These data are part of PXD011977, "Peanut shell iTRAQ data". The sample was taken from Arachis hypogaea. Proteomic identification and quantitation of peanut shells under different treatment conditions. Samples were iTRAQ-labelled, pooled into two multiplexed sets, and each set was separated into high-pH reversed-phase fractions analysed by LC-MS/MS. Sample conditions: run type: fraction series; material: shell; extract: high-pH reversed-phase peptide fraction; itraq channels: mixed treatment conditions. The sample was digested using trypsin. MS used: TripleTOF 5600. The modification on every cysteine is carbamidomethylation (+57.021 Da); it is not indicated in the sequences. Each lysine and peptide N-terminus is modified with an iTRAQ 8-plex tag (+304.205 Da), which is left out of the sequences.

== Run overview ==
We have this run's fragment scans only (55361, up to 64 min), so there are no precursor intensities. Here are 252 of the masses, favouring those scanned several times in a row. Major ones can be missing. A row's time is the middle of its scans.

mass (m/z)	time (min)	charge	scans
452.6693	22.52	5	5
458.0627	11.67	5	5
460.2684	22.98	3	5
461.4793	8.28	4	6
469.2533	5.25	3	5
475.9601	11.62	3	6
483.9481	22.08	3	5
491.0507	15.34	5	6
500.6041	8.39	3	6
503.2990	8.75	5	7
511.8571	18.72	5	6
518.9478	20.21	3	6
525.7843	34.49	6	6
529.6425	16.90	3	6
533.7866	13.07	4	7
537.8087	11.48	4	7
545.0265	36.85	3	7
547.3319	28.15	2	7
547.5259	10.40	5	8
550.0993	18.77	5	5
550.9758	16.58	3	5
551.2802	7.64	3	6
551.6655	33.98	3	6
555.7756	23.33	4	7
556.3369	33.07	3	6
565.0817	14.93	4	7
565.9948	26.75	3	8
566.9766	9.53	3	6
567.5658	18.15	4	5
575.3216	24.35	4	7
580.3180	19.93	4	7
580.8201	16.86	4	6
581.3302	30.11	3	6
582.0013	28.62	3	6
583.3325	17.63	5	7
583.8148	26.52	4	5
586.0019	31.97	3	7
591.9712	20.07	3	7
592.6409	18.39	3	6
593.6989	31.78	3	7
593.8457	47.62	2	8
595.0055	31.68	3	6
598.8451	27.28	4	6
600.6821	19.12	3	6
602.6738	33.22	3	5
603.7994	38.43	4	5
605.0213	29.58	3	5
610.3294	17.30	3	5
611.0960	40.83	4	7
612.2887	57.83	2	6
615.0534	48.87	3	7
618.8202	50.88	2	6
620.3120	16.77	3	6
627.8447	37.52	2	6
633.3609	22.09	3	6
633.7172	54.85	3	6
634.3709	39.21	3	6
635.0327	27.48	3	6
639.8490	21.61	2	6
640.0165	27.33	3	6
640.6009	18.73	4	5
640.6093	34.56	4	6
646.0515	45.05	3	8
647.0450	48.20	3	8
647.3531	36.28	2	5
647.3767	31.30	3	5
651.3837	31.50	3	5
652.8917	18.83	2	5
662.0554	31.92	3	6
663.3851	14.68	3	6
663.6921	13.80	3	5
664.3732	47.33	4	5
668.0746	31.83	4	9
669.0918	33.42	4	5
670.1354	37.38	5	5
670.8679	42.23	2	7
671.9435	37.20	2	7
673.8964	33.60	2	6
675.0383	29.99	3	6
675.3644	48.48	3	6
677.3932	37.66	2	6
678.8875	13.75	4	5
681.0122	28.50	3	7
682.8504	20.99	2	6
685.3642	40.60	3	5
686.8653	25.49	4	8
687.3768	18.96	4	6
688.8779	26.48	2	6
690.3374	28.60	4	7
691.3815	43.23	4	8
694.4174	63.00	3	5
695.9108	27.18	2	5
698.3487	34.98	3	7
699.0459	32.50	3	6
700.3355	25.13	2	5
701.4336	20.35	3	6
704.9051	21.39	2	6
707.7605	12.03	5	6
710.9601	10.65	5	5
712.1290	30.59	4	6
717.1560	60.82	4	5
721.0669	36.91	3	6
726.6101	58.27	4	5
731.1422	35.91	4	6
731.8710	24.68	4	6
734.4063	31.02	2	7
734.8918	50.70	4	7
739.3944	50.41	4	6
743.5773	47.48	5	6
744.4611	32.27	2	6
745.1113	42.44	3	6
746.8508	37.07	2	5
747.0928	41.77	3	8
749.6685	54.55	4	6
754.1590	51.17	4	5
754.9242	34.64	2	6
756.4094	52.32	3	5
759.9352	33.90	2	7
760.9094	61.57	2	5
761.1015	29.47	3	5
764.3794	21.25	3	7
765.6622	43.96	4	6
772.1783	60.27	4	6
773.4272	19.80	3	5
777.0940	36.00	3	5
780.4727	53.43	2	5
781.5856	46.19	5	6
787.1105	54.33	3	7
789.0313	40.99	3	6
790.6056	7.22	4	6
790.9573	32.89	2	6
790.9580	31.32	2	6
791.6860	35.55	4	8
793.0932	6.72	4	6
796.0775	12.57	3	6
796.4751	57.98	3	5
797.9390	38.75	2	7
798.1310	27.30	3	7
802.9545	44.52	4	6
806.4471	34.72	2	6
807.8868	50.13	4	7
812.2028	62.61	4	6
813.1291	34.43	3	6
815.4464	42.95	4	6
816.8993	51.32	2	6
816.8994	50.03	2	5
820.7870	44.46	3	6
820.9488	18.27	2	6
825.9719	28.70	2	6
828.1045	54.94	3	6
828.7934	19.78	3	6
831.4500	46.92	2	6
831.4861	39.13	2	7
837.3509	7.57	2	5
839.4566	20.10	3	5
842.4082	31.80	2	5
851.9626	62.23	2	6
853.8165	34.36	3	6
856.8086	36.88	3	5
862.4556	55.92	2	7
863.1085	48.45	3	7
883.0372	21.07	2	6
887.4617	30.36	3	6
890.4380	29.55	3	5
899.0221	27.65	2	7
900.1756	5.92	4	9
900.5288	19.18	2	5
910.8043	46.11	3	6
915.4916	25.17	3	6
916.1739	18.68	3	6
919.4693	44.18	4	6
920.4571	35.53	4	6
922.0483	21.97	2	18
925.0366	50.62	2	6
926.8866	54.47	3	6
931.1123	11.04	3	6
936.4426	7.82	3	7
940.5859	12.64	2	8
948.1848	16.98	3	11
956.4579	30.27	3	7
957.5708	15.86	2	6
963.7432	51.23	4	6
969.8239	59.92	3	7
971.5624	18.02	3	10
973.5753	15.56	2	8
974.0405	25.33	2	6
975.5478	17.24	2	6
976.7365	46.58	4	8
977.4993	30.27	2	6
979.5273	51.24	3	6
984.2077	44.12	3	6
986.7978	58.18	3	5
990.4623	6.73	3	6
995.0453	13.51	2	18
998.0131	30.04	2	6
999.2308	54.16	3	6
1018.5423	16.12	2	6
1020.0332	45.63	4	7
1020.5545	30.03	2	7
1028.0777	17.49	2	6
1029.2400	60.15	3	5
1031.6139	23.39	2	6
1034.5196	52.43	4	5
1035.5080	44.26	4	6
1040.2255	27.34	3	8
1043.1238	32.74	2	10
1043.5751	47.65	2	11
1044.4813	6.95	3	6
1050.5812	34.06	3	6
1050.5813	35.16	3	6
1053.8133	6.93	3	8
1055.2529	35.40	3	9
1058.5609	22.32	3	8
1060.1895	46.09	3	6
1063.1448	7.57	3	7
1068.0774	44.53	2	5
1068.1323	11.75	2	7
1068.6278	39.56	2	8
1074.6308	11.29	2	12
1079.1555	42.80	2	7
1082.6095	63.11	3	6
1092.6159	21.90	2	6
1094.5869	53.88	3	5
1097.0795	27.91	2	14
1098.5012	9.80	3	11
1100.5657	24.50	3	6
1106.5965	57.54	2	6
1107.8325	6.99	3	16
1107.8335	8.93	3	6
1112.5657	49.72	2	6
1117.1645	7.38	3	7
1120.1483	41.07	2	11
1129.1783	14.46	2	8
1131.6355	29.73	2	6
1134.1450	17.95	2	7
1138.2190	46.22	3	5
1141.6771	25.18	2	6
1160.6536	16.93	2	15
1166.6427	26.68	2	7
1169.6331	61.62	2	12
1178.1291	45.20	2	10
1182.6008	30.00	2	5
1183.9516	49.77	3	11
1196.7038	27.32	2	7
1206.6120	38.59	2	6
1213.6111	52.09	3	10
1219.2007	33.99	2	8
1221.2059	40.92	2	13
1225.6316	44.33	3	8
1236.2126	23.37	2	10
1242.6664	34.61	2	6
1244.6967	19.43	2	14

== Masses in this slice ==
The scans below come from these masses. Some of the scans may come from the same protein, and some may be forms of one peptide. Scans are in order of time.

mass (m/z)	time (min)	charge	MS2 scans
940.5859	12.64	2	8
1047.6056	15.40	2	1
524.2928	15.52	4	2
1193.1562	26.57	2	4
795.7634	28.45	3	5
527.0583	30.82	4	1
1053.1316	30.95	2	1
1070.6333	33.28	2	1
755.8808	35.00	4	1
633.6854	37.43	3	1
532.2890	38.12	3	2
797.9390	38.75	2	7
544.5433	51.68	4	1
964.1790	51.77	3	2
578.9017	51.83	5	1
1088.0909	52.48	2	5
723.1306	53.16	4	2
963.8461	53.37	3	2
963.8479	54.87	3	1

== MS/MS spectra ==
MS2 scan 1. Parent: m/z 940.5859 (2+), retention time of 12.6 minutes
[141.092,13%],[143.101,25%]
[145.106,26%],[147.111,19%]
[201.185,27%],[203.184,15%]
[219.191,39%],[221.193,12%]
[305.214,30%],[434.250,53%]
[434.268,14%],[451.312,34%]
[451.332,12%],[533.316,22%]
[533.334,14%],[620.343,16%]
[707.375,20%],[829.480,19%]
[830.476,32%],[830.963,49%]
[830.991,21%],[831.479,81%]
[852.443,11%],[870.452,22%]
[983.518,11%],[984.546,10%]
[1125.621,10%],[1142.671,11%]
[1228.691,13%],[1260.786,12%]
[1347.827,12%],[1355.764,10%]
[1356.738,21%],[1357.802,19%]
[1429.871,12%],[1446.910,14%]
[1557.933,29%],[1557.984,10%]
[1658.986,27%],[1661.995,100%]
Assigned peaks: none made
Proposed sequence: unidentified

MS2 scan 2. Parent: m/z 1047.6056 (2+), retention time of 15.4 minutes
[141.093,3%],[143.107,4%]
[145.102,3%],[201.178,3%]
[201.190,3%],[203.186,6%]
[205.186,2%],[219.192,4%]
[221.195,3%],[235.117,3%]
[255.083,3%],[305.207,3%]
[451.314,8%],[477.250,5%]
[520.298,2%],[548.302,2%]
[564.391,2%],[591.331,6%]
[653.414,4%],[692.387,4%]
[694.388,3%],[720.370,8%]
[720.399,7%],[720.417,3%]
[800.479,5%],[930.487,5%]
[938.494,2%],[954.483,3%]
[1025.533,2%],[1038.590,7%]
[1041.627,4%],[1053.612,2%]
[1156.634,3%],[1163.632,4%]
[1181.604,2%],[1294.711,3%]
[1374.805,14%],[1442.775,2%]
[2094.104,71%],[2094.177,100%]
Assigned peaks:
ion	m/z
y1 +K	451.314
y3 +TT	653.414
y4 +F	800.479
y6 +QL	1041.627
y9 +PHV	1374.805
b2 +TN	520.298
b3 +A	591.331
b4 +E	720.370
b6 +PH	954.483
b8 +VQ	1181.604
b9 +L	1294.711
b8-H2O	1163.632
precursor-H2O^2+	1038.590
whole tag	305.207
Proposed sequence: TNAEPHVQLFTTK
Est. probability: 99%

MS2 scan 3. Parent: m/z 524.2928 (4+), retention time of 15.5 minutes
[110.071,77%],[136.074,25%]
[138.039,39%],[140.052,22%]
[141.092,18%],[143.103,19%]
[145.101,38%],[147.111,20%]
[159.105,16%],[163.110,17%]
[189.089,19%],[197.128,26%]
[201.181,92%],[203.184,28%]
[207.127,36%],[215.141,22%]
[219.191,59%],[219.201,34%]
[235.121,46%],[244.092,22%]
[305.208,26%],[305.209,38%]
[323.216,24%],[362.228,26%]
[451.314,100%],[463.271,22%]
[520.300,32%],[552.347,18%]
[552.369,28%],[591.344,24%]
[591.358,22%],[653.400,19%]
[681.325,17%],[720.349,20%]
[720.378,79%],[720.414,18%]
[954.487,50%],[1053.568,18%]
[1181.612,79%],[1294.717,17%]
Same neutral mass as scan 2, in a different charge state and at about the same time. Recurring here: scan 2's b2, b3, b4, b6, b8, b9, y1 and y3.
Assigned peaks:
ion	m/z
y1 +K	451.314
y2 +T	552.369
y3 +T	653.400
b2 +TN	520.300
b3 +A	591.344
b4 +E	720.378
b6 +PH	954.487
b7 +V	1053.568
b8 +Q	1181.612
b9 +L	1294.717
immonium H	110.071
whole tag	305.209
Proposed sequence: TNAEPHVQLFTTK
Est. probability: 99%

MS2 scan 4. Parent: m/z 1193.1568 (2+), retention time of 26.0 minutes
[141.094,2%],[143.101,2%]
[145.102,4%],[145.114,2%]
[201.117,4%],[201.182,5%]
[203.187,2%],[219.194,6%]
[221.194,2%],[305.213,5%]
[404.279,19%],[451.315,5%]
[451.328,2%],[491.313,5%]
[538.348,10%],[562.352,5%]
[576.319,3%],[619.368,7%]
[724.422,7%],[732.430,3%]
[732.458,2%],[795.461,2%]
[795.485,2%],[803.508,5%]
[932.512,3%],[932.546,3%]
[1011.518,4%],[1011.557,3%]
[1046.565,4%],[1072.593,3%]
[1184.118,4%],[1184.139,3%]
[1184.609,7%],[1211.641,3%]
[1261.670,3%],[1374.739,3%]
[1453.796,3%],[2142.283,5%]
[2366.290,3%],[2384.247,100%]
Assigned peaks:
ion	m/z
y1 +K	451.315
y2 +S	538.348
y3 +W	724.422
y4 +A	795.461
y6 +SE	1011.557
y8 +SL	1211.641
b1 +V	404.279
b2 +S	491.313
b3 +A	562.352
b4 +G	619.368
b5 +L	732.458
b6 +A	803.508
b7 +E	932.546
b8 +N	1046.565
b10 +QS	1261.670
b11 +L	1374.739
precursor-H2O^2+	1184.139
whole tag	305.213
Proposed sequence: VSAGLAENQSLSEAWSK
Est. probability: 99%

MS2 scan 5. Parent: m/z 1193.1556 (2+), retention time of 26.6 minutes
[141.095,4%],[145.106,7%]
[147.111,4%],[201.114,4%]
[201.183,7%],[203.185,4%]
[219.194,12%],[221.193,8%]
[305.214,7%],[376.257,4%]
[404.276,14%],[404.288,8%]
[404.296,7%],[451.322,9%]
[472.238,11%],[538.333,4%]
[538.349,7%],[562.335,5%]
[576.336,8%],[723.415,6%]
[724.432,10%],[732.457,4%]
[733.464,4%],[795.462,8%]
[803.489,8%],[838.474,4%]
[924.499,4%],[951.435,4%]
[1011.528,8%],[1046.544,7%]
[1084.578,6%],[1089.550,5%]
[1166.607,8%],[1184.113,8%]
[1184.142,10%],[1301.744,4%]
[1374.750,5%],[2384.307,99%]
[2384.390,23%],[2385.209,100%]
Same precursor as scan 4. The peaks in common include scan 4's b1, b5, b6, b11, y1, y2, y3 and y4.
Assigned peaks:
ion	m/z
y1 +K	451.322
y2 +S	538.349
y3 +W	724.432
y4 +A	795.462
y5 +E	924.499
y6 +S	1011.528
b1 +V	404.276
b5	732.457
b6 +A	803.489
b11	1374.750
precursor-H2O^2+	1184.142
whole tag	305.214
Proposed sequence: VSAGLAENQSLSEAWSK
Est. probability: 99%

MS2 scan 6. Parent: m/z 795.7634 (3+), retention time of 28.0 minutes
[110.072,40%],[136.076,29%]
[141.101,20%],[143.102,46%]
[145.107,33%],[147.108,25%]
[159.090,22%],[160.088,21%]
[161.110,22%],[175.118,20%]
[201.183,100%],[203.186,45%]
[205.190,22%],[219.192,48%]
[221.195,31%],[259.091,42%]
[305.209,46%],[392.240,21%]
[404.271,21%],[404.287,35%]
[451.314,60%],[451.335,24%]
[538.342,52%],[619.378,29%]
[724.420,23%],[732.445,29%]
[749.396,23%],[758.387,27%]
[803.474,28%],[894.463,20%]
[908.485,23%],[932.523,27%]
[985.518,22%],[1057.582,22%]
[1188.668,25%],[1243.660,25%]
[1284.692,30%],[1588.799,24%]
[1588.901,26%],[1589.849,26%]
Same neutral mass as scan 5, in a different charge state. The peaks in common include that scan's b1, b5, b6, y1, y2 and y3.
Assigned peaks:
ion	m/z
y1 +K	451.314
y2 +S	538.342
y3 +W	724.420
b1 +V	404.271
b5	732.445
b6 +A	803.474
b7 +E	932.523
immonium W	159.090
whole tag	305.209
Proposed sequence: VSAGLAENQSLSEAWSK
Est. probability: 90%

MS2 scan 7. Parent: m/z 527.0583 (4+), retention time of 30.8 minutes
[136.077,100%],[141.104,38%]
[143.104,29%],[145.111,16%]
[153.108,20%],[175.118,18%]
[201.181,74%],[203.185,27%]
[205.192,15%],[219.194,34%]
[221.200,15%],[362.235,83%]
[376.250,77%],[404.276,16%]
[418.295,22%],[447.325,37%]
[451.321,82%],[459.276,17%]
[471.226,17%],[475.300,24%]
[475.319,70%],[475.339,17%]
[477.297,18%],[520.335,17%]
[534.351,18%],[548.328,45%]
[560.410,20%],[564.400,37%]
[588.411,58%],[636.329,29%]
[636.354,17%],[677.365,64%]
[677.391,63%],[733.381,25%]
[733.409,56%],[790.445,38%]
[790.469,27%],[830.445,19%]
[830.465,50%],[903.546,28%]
Assigned peaks:
ion	m/z
y1 +K	451.321
y2 +I	564.400
b1 +A	376.250
b2 +T	477.297
b3 +A	548.328
b4 +E	677.365
b5 +L	790.469
b6 +L	903.546
a3	520.335
Proposed sequence: ATAELLLGADNPAIK
Est. probability: 99%

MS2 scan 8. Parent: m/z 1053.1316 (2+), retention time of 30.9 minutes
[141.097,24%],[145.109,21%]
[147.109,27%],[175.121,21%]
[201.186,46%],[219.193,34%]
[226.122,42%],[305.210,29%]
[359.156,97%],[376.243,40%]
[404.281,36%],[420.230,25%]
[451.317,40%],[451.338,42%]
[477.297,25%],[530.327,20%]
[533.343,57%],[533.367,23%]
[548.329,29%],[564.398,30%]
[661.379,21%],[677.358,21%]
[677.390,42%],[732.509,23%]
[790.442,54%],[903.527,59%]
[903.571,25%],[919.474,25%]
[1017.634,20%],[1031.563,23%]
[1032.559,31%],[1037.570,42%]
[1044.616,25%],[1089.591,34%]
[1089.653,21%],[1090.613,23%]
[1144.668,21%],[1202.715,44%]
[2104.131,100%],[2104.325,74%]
The same neutral mass as scan 7, at another charge and at about the same time. Shared peaks include scan 7's b1, b2, b3, y1 and y2.
Assigned peaks:
ion	m/z
y1 +K	451.317
y2 +I	564.398
y9	1202.715
b1 +A	376.243
b2 +T	477.297
b3 +A	548.329
b4 +E	677.390
b9	1144.668
b3-H2O	530.327
precursor-NH3^2+	1044.616
whole tag	305.210
Proposed sequence: ATAELLLGADNPAIK
Est. probability: 99%

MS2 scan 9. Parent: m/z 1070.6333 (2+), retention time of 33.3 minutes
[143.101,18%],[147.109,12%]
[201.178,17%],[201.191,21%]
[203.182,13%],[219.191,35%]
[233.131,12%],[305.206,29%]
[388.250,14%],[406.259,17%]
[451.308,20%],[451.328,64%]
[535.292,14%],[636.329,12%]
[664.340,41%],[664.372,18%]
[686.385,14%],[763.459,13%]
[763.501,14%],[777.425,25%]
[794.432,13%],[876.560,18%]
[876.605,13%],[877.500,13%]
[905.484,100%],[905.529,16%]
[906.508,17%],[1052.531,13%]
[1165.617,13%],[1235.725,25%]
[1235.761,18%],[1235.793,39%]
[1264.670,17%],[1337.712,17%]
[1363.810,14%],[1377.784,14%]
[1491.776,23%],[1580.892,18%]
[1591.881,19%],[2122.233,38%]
Assigned peaks:
ion	m/z
y4	763.501
y8	1235.761
y9 +Q	1363.810
b1 +T	406.259
b3 +EE	664.340
b4 +L	777.425
b5 +Q	905.484
b7 +PY	1165.617
b8 +V	1264.670
b10 +LN	1491.776
PYVLNV internal	686.385
Proposed sequence: TEELQPYVLNVVK
Est. probability: 99%

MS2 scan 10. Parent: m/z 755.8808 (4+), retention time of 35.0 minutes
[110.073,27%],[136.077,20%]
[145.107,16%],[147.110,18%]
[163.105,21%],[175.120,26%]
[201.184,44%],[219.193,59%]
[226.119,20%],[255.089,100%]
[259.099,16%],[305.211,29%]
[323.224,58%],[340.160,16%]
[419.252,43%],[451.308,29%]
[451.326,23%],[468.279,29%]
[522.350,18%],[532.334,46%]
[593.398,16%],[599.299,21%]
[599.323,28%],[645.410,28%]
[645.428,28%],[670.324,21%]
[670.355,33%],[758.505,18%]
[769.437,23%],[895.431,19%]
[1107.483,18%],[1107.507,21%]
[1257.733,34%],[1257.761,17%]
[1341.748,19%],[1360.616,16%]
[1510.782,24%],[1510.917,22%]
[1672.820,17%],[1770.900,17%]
Assigned peaks: none made
Proposed sequence: not identified

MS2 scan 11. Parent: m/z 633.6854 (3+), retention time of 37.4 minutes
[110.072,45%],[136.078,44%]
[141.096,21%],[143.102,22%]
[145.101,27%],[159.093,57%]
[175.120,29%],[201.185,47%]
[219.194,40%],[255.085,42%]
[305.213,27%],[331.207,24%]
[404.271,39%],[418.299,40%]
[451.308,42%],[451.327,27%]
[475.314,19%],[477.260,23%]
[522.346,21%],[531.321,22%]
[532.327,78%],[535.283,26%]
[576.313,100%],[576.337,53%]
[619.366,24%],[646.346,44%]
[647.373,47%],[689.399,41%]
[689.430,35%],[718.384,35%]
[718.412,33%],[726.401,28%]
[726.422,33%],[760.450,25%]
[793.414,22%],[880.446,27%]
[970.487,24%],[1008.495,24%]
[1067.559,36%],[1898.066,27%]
Assigned peaks:
ion	m/z
y1 +R	175.120
y4 +PIF	532.327
y6 +GH	726.401
b2 +GD	477.260
b4 +GI	647.373
b5 +A	718.412
immonium H	110.072
immonium W	159.093
whole tag	305.213
Proposed sequence: GDGIAVGWLGHPIFR
Est. probability: 75%

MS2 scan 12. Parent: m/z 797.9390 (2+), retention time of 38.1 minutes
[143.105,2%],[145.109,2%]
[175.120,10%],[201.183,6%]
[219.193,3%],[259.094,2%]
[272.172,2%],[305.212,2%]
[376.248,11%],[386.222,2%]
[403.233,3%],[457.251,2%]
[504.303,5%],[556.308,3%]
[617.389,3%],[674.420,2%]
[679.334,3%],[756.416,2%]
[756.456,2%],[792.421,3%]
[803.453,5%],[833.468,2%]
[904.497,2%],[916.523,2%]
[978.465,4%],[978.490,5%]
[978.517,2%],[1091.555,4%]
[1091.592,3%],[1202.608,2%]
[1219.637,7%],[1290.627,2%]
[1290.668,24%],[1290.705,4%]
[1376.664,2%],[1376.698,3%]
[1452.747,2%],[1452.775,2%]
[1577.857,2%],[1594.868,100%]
Assigned peaks:
ion	m/z
y1 +R	175.120
y3 +LD	403.233
y5 +FE	679.334
y6 +I	792.421
y8 +GE	978.490
y9 +L	1091.555
y10 +Q	1219.637
b1 +A	376.248
b2 +Q	504.303
b3 +L	617.389
b4 +G	674.420
b5 +E	803.453
b6 +I	916.523
y10-NH3	1202.608
precursor	1594.868
whole tag	305.212
Proposed sequence: AQLGEIFELDR
Est. probability: 99%

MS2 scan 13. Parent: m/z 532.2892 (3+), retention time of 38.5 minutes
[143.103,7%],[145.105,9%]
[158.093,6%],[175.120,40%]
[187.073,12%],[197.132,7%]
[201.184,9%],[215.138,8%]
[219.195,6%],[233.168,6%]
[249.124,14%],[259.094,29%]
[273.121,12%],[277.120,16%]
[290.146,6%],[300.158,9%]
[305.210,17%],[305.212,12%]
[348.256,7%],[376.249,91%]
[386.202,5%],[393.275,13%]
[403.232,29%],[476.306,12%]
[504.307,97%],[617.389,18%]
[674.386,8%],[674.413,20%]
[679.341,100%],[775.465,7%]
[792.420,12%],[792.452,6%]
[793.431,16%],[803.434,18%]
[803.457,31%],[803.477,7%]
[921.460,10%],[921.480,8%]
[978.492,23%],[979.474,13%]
The same neutral mass as scan 12, in a different charge state and at about the same time. The peaks in common include that scan's b3, b4, b5, y1, y3, y5, y6 and y8.
Assigned peaks:
ion	m/z
y1 +R	175.120
y2 +D	290.146
y3 +L	403.232
y5 +FE	679.341
y6 +I	792.420
y7 +E	921.460
y8 +G	978.492
b1 +A	376.249
b2 +Q	504.307
b3 +L	617.389
b4 +G	674.413
b5 +E	803.457
y1-NH3	158.093
y2-NH3	273.121
y3-NH3	386.202
a1	348.256
a2	476.306
a5	775.465
GE internal	187.073
FE-CO internal	249.124
FE internal	277.120
LGE internal	300.158
whole tag	305.212
Proposed sequence: AQLGEIFELDR
Est. probability: 99%

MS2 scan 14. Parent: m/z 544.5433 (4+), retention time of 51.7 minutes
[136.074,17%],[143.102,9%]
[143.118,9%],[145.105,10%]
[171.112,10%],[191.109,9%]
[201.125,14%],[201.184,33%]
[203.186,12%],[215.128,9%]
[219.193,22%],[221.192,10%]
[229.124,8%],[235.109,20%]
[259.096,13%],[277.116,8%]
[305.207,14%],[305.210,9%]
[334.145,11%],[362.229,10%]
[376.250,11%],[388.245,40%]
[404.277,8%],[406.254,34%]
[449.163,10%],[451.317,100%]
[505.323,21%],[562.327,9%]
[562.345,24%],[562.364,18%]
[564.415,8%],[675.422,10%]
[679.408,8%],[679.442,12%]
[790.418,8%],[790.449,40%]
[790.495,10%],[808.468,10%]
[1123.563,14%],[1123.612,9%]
Assigned peaks:
ion	m/z
y1 +K	451.317
y3 +DI	679.442
y4 +E	808.468
b1 +T	406.254
b2 +V	505.323
b3 +G	562.345
b4 +L	675.422
b5 +D	790.449
b8 +FEG	1123.612
DFEG internal	449.163
whole tag	305.210
Proposed sequence: TVGLDFEGMIEDIK
Est. probability: 99%

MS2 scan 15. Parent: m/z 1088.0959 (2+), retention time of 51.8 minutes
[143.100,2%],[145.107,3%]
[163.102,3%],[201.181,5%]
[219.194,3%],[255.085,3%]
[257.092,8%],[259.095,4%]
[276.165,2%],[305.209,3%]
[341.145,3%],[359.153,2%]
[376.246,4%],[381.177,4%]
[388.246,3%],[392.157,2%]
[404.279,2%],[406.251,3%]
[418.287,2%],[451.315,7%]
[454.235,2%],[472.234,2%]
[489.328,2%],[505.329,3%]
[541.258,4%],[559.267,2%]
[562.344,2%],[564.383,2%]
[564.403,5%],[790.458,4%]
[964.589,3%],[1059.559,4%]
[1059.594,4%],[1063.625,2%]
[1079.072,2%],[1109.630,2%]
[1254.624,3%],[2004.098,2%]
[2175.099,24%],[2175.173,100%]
Same neutral mass as scan 14, at another charge and at about the same time. The peaks in common include that scan's b2, b3, b5 and y1.
Assigned peaks:
ion	m/z
y1 +K	451.315
y2 +I	564.403
y7	1109.630
b2 +TV	505.329
b3 +G	562.344
b5 +LD	790.458
b9	1254.624
precursor-H2O^2+	1079.072
precursor	2175.173
whole tag	305.209
Proposed sequence: TVGLDFEGMIEDIK
Est. probability: 90%

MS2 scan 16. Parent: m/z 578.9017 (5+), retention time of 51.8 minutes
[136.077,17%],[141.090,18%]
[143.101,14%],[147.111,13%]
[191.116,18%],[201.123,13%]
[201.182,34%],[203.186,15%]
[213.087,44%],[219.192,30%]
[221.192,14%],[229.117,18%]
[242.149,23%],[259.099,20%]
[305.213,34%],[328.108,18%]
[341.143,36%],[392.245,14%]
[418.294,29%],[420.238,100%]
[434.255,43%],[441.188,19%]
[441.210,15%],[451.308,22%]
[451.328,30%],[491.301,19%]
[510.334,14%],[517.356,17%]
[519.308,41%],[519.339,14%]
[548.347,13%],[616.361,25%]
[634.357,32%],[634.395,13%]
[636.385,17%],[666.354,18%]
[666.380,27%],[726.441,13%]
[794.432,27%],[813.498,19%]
Assigned peaks:
ion	m/z
y3 +FQK	726.441
b1 +D	420.238
b2 +V	519.308
b3 +F	666.380
b5 +AG	794.432
a1	392.245
AGI internal	242.149
whole tag	305.213
Proposed sequence: DVFAGIDPDLDAQVEFGAFQK
Est. probability: 90%

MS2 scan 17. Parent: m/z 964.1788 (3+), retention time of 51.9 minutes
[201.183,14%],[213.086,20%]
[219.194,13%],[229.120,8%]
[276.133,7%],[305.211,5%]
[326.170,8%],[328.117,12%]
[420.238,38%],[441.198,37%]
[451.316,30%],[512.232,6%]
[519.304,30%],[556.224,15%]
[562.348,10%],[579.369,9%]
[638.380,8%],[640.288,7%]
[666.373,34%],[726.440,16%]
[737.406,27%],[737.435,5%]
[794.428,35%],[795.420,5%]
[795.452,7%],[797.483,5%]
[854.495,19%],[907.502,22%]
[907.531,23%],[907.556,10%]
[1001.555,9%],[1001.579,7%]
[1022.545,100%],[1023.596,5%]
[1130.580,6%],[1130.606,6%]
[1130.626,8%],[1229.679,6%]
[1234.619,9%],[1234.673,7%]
The same neutral mass as scan 16, at another charge and at about the same time. The peaks in common include scan 16's b1, b2, b3, b5 and y3.
Assigned peaks:
ion	m/z
y1 +K	451.316
y2 +Q	579.369
y3 +F	726.440
y4 +A	797.483
y5 +G	854.495
y6 +F	1001.579
y7 +E	1130.606
y8 +V	1229.679
b1 +D	420.238
b2 +V	519.304
b3 +F	666.373
b4 +A	737.406
b5 +G	794.428
b6 +I	907.531
b7 +D	1022.545
b9 +PD	1234.619
y2-NH3	562.348
a3	638.380
DP internal	213.086
FQ internal	276.133
IDP internal	326.170
IDPD internal	441.198
PDLDA internal	512.232
PDLDAQ internal	640.288
whole tag	305.211
Proposed sequence: DVFAGIDPDLDAQVEFGAFQK
Est. probability: 99%

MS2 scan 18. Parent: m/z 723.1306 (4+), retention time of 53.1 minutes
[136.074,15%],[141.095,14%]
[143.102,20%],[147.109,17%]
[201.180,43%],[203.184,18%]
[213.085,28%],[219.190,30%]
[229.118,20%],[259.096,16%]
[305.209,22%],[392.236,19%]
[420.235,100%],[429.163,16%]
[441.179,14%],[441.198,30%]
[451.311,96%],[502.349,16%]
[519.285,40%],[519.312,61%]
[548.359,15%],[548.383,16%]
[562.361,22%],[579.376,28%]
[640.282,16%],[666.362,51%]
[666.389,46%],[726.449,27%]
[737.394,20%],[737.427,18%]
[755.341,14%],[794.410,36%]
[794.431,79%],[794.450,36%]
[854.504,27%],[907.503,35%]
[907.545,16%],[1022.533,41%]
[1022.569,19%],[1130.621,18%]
Assigned peaks:
ion	m/z
y1 +K	451.311
y2 +Q	579.376
y3 +F	726.449
y5 +GA	854.504
y7 +EF	1130.621
b1 +D	420.235
b2 +V	519.312
b3 +F	666.389
b4 +A	737.427
b5 +G	794.431
b6 +I	907.503
b7 +D	1022.533
y2-NH3	562.361
DP internal	213.085
ID internal	229.118
Proposed sequence: DVFAGIDPNLDAQVEFGAFQK
Est. probability: 99%

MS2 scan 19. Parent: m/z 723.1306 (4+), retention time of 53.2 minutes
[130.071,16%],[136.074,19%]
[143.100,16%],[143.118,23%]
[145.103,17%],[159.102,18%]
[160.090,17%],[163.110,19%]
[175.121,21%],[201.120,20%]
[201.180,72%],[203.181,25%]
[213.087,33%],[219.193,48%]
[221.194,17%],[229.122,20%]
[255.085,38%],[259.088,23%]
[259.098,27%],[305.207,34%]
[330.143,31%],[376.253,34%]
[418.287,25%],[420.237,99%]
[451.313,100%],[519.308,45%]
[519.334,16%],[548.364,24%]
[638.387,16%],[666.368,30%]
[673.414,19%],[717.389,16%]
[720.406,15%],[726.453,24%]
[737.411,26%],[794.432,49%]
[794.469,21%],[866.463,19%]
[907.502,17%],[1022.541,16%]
Same precursor as scan 18 and at about the same time. The peaks in common include scan 18's b1, b2, b4, b5, b6, b7, y1 and y3.
Assigned peaks:
ion	m/z
y1 +K	451.313
y3 +FQ	726.453
b1 +D	420.237
b2 +V	519.308
b3 +F	666.368
b4 +A	737.411
b5 +G	794.432
b6 +I	907.502
b7 +D	1022.541
a3	638.387
Proposed sequence: DVFAGIDPNLDAQVEFGAFQK
Est. probability: 90%

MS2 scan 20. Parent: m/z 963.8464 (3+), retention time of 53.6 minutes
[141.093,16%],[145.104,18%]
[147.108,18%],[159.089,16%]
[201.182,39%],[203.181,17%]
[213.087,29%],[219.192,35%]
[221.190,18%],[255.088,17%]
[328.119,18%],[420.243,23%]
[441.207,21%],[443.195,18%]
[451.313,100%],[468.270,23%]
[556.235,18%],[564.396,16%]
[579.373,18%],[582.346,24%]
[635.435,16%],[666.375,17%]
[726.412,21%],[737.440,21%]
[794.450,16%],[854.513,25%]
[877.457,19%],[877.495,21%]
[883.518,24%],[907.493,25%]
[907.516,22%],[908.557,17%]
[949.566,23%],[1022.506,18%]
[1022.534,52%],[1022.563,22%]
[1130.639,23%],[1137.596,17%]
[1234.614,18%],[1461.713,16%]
Same neutral mass as scan 18, at another charge. Recurring here: that scan's b1, b3, b5, b6, b7, y1, y2 and y5.
Assigned peaks:
ion	m/z
y1 +K	451.313
y2 +Q	579.373
y5 +GAF	854.513
b1 +D	420.243
b3 +VF	666.375
b5 +AG	794.450
b6 +I	907.516
b7 +D	1022.534
y13-NH3^2+	877.457
Proposed sequence: DVFAGIDPNLDAQVEFGAFQK
Est. probability: 90%

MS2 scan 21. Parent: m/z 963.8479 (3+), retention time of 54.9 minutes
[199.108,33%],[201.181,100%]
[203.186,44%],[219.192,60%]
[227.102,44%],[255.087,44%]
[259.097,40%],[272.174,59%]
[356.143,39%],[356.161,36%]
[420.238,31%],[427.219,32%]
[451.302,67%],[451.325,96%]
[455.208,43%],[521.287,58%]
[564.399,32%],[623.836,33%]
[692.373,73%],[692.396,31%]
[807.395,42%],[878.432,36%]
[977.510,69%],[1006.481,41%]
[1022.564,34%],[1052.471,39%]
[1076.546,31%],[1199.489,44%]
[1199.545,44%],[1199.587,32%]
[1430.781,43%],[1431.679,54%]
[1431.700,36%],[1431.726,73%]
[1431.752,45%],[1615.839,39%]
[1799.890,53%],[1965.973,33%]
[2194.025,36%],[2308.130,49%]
The same neutral mass as scan 19, in a different charge state, but 2 min later. The peaks in common include scan 19's b1, b7 and y1.
Assigned peaks:
ion	m/z
y1 +K	451.325
b1 +D	420.238
b7	1022.564
y15-NH3	1965.973
Proposed sequence: DVFAGIDPNLDAQVEFGAFQK
Est. probability: 60%

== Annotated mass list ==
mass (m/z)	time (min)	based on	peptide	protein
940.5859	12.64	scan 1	unknown	-
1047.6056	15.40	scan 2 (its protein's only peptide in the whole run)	TNAEPHVQLFTTK	Uncharacterized protein (A0A444X716) (rests on one peptide)
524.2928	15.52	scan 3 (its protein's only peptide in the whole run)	TNAEPHVQLFTTK	Uncharacterized protein (A0A444X716) (rests on one peptide)
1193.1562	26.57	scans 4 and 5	VSAGLAENQSLSEAWSK	psbB
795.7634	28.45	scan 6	VSAGLAENQSLSEAWSK	psbB
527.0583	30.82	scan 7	ATAELLLGADNPAIK	Aspartate aminotransferase (A0A445CWF5)
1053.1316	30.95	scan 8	ATAELLLGADNPAIK	Aspartate aminotransferase (A0A445CWF5)
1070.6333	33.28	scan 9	TEELQPYVLNVVK	Aspartate aminotransferase (A0A445CWF5)
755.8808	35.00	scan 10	unknown	-
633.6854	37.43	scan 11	GDGIAVGWLGHPIFR (uncertain)	psbB, if the peptide is right
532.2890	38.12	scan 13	AQLGEIFELDR	psbB
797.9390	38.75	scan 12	AQLGEIFELDR	psbB
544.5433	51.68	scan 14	TVGLDFEGMIEDIK	Aspartate aminotransferase (A0A445CWF5)
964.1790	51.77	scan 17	DVFAGIDPDLDAQVEFGAFQK	psbB
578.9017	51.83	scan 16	DVFAGIDPDLDAQVEFGAFQK	psbB
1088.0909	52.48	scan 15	TVGLDFEGMIEDIK	Aspartate aminotransferase (A0A445CWF5)
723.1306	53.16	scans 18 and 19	DVFAGIDPNLDAQVEFGAFQK	a variant or close relative of psbB
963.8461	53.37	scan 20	DVFAGIDPNLDAQVEFGAFQK	a variant or close relative of psbB
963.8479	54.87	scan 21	DVFAGIDPNLDAQVEFGAFQK (uncertain)	a variant or close relative of psbB, if the peptide is right

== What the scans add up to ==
- Scans 4, 5, 6, 12, 13, 16, 17, 18, 19 and 20: 4 peptides of Photosystem II CP47 reaction center protein (psbB, A0A191UJ98) or of its close relatives. Scans 11 and 21 may belong here too.
- Scans 7, 8, 9, 14 and 15: 3 peptides of Aspartate aminotransferase (Ahy_A06g030505, A0A445CWF5). These scans cover residues 93-105, 139-153 and 216-229 of its 464 residues.